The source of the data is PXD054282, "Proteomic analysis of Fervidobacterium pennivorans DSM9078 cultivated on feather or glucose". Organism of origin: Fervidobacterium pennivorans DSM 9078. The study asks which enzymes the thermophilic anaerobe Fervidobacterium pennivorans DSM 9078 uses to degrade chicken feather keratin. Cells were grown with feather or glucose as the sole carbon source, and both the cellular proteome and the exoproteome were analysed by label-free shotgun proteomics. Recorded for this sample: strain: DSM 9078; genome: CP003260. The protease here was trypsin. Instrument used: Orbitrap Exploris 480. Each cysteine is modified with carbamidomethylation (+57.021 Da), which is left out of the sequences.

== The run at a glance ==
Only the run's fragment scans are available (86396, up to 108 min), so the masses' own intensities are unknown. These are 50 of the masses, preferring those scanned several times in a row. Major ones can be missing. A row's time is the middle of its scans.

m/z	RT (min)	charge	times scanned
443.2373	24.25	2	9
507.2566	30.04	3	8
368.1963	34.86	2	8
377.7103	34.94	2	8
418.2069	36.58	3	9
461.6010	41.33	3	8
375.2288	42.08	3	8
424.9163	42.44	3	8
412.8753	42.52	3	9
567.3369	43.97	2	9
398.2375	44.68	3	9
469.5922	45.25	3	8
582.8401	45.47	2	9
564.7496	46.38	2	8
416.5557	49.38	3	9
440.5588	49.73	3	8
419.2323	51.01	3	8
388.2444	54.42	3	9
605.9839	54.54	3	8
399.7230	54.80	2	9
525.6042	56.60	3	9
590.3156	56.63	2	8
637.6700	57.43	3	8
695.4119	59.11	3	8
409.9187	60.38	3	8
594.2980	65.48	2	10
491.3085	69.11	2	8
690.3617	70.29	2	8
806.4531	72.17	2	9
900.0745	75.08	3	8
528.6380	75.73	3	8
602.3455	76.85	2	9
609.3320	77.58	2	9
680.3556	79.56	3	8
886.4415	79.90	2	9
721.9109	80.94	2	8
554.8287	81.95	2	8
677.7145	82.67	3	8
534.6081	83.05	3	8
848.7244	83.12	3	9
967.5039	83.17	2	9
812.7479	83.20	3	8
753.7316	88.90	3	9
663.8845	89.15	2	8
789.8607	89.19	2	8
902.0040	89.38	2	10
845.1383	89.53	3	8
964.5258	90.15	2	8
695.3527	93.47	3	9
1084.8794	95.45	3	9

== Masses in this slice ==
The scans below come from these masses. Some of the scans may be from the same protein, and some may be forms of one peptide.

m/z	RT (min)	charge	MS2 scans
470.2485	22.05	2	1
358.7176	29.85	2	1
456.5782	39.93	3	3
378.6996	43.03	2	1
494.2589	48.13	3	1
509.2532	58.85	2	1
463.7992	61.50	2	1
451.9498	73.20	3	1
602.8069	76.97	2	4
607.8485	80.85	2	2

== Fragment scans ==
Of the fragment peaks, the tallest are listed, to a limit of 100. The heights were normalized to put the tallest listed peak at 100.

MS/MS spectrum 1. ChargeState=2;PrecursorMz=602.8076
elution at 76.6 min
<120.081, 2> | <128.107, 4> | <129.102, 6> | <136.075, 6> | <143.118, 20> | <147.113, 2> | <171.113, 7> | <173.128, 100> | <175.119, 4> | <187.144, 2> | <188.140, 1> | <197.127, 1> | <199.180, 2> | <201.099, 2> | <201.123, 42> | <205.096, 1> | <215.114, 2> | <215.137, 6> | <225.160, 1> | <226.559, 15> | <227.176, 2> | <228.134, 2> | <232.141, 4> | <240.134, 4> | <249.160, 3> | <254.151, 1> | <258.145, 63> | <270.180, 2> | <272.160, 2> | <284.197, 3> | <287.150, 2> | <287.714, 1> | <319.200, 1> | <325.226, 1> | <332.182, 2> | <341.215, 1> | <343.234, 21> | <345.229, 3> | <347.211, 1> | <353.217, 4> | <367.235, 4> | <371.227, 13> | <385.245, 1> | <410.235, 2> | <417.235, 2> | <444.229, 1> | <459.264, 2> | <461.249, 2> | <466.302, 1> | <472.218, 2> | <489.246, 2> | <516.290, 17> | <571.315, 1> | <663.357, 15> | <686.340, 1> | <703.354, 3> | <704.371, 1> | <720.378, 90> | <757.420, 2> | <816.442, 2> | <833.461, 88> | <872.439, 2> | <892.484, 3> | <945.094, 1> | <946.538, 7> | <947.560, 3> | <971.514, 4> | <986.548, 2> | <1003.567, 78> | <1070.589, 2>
Peak labels: none
Hits: none found
Part of the spectrum fits: TVGIIGFGNIGR (2+, m/z 602.34): y1 175.119, b2 201.123, y2 232.141, b3 258.145, b4 371.227, y4 459.264, y5 516.290, y6 663.357, y7 720.378, y8 833.461, y10 1003.567

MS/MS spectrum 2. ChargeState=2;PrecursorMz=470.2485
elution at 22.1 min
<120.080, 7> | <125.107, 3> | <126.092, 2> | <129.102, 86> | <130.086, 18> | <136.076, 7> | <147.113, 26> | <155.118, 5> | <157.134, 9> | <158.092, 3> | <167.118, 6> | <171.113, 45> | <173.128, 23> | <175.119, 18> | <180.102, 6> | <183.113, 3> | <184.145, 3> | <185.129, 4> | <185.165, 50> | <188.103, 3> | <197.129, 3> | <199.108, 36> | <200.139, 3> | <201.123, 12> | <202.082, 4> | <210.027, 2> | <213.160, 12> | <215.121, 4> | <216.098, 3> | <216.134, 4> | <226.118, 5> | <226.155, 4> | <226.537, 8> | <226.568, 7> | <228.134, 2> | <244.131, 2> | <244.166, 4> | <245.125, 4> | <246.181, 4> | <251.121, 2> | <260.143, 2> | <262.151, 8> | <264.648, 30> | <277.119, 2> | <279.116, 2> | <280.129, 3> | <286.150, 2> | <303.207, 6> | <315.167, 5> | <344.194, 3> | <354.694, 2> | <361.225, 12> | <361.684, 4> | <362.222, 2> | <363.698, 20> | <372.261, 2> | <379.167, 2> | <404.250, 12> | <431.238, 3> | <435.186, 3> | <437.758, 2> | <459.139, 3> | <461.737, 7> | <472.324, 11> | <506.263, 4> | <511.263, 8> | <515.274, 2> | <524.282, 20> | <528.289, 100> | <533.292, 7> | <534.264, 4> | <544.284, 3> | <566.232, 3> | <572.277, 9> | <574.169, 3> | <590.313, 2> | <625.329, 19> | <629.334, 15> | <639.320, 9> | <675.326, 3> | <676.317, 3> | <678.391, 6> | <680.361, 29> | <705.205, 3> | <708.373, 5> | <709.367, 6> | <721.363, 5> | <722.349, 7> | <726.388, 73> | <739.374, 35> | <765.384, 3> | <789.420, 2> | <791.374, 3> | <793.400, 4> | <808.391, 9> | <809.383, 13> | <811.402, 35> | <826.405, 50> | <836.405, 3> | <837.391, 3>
Peak labels:
175.119  y1
262.151  y2
524.282  y4
625.329  y5
739.374  y6
826.405  y7
201.123  b2
315.167  b3
765.384  b7
158.092  y1-NH3
245.125  y2-NH3
344.194  y3-NH3
721.363  y6-H2O
722.349  y6-NH3
808.391  y7-H2O
809.383  y7-NH3
183.113  b2-H2O
173.128  a2
461.737  precursor-NH3²⁺
136.076  immonium Y
Hits:
- LSNTYVSR, high

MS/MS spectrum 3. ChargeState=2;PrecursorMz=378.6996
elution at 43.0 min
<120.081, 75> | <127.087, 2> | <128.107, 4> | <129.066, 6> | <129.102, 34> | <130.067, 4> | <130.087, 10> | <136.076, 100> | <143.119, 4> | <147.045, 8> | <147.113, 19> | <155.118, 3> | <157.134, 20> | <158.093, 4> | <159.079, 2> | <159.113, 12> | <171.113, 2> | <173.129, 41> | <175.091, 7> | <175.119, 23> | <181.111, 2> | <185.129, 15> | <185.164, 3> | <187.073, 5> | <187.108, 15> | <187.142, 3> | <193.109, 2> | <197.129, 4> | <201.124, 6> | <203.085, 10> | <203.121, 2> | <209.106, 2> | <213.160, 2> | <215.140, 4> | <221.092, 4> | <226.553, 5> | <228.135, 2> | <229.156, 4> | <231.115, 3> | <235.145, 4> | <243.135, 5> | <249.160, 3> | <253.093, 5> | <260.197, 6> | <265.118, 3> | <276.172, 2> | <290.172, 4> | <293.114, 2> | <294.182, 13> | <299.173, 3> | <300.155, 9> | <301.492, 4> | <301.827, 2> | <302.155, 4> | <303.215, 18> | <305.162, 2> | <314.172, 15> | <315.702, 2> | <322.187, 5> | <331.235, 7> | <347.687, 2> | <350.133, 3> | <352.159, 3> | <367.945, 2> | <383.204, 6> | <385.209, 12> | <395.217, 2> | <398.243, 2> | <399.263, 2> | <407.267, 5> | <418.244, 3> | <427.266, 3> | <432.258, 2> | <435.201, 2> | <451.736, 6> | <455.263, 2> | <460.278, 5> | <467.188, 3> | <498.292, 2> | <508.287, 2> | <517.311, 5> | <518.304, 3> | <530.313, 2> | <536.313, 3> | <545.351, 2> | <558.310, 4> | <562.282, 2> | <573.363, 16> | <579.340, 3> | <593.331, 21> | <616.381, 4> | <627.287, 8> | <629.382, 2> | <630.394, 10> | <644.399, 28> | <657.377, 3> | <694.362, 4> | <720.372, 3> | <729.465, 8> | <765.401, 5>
Peak labels: none
Hits: not identified

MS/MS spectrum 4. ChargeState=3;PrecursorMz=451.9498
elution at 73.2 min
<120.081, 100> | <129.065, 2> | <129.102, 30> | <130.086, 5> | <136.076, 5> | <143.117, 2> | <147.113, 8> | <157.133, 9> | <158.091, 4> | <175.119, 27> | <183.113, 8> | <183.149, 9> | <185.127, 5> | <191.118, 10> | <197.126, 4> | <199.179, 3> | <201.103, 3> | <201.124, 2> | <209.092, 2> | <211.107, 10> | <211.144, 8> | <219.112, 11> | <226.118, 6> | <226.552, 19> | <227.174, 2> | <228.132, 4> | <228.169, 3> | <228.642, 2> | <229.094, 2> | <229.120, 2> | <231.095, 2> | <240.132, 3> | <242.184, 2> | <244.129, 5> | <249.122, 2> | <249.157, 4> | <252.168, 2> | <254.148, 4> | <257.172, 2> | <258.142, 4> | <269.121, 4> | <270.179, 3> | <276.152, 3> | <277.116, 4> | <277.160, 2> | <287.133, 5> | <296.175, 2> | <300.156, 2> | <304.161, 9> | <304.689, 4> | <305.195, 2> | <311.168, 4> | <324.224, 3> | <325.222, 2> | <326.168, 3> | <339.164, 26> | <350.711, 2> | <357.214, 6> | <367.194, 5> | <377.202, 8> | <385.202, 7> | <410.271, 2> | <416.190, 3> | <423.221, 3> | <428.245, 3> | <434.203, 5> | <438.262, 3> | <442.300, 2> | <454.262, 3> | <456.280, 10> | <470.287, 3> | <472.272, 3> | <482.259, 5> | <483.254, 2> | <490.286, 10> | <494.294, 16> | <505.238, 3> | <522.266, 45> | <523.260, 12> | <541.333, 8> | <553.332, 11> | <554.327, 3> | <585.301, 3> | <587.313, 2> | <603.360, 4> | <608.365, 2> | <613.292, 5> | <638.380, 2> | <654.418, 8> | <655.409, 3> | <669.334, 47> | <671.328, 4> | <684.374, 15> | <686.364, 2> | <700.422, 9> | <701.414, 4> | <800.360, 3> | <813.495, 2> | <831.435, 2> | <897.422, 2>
Peak labels:
147.113  y1
276.152  y2
377.202  y3
490.286  y4
603.360  y5
700.422  y6
350.711  y6²⁺
813.495  y7
185.127  b2
300.156  b3
428.245  b4
541.333  b5
654.418  b6
129.102  y1-H2O
130.086  y1-NH3
258.142  y2-H2O
472.272  y4-H2O
157.133  a2
Hits:
- ALDKILPILTEK, fairly high
Another precursor seems to contribute: VKLDPMFAFER (3+, m/z 451.57): y1 175.119, b2 228.169, y2 304.161, b4 456.280, y4 522.266, b5 553.332, y5 669.334, b6 684.374, y7 897.422

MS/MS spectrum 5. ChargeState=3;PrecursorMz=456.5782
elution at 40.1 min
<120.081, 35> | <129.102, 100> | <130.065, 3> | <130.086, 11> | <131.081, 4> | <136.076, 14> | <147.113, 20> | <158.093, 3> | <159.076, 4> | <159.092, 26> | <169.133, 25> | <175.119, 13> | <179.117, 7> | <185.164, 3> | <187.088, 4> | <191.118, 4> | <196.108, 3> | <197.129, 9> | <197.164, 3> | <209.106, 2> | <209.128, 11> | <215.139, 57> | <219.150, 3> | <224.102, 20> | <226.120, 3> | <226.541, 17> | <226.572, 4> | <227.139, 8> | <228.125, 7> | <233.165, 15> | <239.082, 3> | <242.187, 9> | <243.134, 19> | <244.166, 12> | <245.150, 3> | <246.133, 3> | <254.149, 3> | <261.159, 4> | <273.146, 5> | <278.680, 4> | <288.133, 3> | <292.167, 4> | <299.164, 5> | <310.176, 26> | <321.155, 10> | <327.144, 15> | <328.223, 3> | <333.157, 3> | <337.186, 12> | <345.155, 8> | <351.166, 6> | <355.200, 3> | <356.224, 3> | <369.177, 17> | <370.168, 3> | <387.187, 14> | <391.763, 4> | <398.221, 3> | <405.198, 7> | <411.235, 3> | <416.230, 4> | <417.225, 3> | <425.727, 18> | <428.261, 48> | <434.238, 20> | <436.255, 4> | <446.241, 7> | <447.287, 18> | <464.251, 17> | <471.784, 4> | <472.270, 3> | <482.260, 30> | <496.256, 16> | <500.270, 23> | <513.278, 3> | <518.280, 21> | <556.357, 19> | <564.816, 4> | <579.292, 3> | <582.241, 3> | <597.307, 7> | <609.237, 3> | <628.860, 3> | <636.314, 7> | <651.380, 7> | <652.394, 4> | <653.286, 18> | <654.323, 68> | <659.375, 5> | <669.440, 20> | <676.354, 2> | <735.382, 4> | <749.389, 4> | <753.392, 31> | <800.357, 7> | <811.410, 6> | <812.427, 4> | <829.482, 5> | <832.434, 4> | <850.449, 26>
Peak labels: none
Hits: not identified

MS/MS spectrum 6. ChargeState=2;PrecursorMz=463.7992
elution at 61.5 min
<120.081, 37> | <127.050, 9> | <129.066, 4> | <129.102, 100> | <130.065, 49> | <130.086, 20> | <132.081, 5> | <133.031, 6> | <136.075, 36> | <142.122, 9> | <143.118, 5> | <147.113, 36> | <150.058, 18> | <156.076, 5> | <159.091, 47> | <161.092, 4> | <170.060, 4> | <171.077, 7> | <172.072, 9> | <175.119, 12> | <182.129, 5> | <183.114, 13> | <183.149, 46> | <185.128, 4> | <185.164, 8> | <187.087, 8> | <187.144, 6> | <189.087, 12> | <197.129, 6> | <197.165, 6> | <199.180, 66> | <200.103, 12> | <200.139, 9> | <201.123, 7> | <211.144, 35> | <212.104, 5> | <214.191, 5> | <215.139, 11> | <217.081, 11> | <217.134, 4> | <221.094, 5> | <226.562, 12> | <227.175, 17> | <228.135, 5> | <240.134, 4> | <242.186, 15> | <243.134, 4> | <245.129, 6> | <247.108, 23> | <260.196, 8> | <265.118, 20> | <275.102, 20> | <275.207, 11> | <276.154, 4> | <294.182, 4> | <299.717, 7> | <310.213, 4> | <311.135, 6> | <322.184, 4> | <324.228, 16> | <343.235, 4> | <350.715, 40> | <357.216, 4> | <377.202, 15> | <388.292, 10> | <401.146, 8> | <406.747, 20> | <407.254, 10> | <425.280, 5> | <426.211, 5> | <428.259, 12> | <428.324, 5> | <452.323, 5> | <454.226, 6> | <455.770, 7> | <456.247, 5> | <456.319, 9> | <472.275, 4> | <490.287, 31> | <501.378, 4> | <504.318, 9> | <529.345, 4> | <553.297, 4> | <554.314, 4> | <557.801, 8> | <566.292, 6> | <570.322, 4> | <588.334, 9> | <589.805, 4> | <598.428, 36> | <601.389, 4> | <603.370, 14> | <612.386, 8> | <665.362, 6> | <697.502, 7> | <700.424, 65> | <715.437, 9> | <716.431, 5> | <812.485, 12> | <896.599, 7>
Against scan 4, this peptide measures about 427.24 Da lighter. Recurring here: that scan's y1, y2, y3, y4, y5, y6 and y6²⁺. Shifted by that mass: that scan's b6 to 227.175 (b2 here).
Peak labels:
147.113  y1
276.154  y2
377.202  y3
490.287  y4
603.370  y5
700.424  y6
350.715  y6²⁺
407.254  y7²⁺
227.175  b2
324.228  b3
129.102  y1-H2O
130.086  y1-NH3
472.275  y4-H2O
199.180  a2
554.314  int PILTE
Hits:
- ILPILTEK, high

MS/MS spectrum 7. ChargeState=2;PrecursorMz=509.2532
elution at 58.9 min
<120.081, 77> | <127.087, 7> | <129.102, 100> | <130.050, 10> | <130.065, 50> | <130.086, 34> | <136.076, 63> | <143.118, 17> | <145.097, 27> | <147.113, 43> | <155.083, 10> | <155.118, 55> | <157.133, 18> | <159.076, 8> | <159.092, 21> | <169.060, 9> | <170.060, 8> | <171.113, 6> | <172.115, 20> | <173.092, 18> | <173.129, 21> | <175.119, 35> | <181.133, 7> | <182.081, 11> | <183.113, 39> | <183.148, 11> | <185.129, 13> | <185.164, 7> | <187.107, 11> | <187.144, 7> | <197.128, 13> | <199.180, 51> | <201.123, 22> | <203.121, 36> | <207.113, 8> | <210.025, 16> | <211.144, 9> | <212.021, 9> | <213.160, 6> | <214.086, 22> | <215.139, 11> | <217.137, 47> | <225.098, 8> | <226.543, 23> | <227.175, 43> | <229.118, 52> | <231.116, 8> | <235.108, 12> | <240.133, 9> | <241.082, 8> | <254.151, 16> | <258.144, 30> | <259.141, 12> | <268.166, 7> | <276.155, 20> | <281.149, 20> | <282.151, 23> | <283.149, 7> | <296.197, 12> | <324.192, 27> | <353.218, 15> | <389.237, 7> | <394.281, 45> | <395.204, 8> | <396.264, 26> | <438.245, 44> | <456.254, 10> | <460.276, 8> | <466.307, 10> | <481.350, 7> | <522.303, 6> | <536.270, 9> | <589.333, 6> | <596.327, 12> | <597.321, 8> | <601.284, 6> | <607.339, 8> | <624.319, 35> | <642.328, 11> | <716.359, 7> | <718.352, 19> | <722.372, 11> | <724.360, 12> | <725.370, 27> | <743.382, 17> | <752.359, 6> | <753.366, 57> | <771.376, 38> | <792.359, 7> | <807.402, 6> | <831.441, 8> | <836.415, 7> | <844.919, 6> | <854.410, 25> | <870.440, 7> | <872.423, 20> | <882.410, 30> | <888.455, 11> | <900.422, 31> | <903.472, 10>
Peak labels:
718.352  y5
831.441  y6
888.455  y7
456.254  b4
642.328  b5
771.376  b6
900.422  b7
229.118  y2-H2O
870.440  y7-H2O
169.060  b2-H2O
438.245  b4-H2O
624.319  b5-H2O
753.366  b6-H2O
882.410  b7-H2O
159.076  a2
743.382  a6
872.423  a7
159.092  immonium W
Hits:
- EGIRWEEV, high

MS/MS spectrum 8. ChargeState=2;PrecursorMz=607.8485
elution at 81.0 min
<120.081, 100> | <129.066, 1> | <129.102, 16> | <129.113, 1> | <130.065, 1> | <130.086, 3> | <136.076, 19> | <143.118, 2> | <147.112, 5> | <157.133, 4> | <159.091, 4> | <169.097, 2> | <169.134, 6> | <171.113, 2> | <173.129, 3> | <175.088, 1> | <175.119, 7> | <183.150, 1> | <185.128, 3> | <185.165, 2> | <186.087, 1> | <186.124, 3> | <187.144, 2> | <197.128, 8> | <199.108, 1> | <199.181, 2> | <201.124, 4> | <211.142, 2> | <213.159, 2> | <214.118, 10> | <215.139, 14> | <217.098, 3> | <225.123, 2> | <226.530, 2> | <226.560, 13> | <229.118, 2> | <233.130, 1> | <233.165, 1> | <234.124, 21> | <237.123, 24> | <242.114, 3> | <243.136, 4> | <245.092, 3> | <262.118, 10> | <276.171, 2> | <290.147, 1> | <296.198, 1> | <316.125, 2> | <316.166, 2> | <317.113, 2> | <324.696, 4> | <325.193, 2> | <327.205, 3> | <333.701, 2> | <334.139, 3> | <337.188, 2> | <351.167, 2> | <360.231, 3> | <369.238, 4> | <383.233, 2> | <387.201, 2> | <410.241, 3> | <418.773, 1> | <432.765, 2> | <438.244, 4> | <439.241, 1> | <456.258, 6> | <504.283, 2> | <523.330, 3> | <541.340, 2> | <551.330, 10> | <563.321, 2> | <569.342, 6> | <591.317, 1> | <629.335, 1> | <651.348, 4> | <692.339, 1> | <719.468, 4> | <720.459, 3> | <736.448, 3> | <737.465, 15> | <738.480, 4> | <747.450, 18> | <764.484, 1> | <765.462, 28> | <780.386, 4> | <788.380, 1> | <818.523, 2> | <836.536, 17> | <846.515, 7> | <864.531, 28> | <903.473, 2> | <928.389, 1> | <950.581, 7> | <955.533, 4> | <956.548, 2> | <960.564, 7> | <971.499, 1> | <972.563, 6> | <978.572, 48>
Peak labels: none
Hits: unknown

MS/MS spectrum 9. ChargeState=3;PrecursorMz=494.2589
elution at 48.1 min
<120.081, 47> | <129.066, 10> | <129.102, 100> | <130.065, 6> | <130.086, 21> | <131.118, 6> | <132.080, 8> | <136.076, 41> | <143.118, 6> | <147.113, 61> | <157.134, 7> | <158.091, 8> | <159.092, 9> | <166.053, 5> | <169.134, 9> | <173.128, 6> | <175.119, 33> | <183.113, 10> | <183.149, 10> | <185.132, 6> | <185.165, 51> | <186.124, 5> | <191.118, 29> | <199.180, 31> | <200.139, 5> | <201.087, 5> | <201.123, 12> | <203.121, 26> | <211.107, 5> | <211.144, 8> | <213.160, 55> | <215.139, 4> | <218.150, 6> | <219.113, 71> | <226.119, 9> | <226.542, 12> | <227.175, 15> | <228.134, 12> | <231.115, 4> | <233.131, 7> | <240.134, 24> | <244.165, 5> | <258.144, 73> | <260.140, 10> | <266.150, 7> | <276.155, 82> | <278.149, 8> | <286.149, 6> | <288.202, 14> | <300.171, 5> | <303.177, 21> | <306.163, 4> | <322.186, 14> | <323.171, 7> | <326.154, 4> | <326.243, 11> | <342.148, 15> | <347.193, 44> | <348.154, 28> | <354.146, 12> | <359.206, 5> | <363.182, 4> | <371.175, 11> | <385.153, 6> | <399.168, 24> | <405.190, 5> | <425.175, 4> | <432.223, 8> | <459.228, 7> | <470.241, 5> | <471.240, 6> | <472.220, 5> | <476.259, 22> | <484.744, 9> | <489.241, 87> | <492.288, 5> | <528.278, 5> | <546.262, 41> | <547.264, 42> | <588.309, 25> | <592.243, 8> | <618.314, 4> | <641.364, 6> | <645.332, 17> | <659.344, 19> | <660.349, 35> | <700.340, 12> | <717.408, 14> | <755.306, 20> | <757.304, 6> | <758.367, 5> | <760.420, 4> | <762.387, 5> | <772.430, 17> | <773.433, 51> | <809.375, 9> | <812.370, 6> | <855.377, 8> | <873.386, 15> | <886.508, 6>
Peak labels: none
Hits: none found

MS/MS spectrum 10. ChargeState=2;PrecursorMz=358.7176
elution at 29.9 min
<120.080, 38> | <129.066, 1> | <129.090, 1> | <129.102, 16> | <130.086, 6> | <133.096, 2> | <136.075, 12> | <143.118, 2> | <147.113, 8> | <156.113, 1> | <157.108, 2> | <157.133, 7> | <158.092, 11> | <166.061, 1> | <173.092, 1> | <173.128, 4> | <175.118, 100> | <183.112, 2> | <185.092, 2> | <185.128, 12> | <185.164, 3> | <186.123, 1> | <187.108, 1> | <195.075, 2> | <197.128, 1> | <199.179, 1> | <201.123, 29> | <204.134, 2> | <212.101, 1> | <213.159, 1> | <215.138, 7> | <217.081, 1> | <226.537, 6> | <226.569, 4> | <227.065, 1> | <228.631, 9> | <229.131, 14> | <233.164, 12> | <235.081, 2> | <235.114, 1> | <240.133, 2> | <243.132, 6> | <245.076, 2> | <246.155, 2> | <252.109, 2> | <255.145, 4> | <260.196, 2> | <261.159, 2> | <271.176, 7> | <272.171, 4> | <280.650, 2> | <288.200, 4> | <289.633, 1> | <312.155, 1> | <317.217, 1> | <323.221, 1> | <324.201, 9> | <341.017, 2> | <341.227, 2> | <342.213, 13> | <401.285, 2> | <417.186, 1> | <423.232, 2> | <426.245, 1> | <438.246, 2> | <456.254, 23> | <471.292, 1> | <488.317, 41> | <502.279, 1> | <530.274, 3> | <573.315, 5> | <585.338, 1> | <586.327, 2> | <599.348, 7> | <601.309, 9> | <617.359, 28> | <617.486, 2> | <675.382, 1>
Peak labels:
147.113  y1
204.134  y2
261.159  y3
617.359  y6
213.159  b2
129.102  y1-H2O
130.086  y1-NH3
186.123  y2-H2O
187.108  y2-NH3
599.348  y6-H2O
185.164  a2
Hits:
- VLKDGGK, medium

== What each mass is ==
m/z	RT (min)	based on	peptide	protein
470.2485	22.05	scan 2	LSNTYVSR	mrnC
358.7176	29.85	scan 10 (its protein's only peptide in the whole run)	VLKDGGK (uncertain)	Uncharacterized protein (A0A7V4NG96), if the peptide is right (rests on one peptide)
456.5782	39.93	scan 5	unassigned	-
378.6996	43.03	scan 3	unassigned	-
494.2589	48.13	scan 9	unassigned	-
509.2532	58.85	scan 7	EGIRWEEV	mrnC
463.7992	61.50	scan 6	ILPILTEK	mrnC
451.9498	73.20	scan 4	ALDKILPILTEK	mrnC
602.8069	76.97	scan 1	unassigned	-
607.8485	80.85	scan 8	unassigned	-

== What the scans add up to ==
- Scans 2, 4, 6 and 7: 4 peptides of Mini-ribonuclease 3 (mrnC, H9UC36). These scans cover residues 64-71, 77-88 and 138-145 of its 145 residues.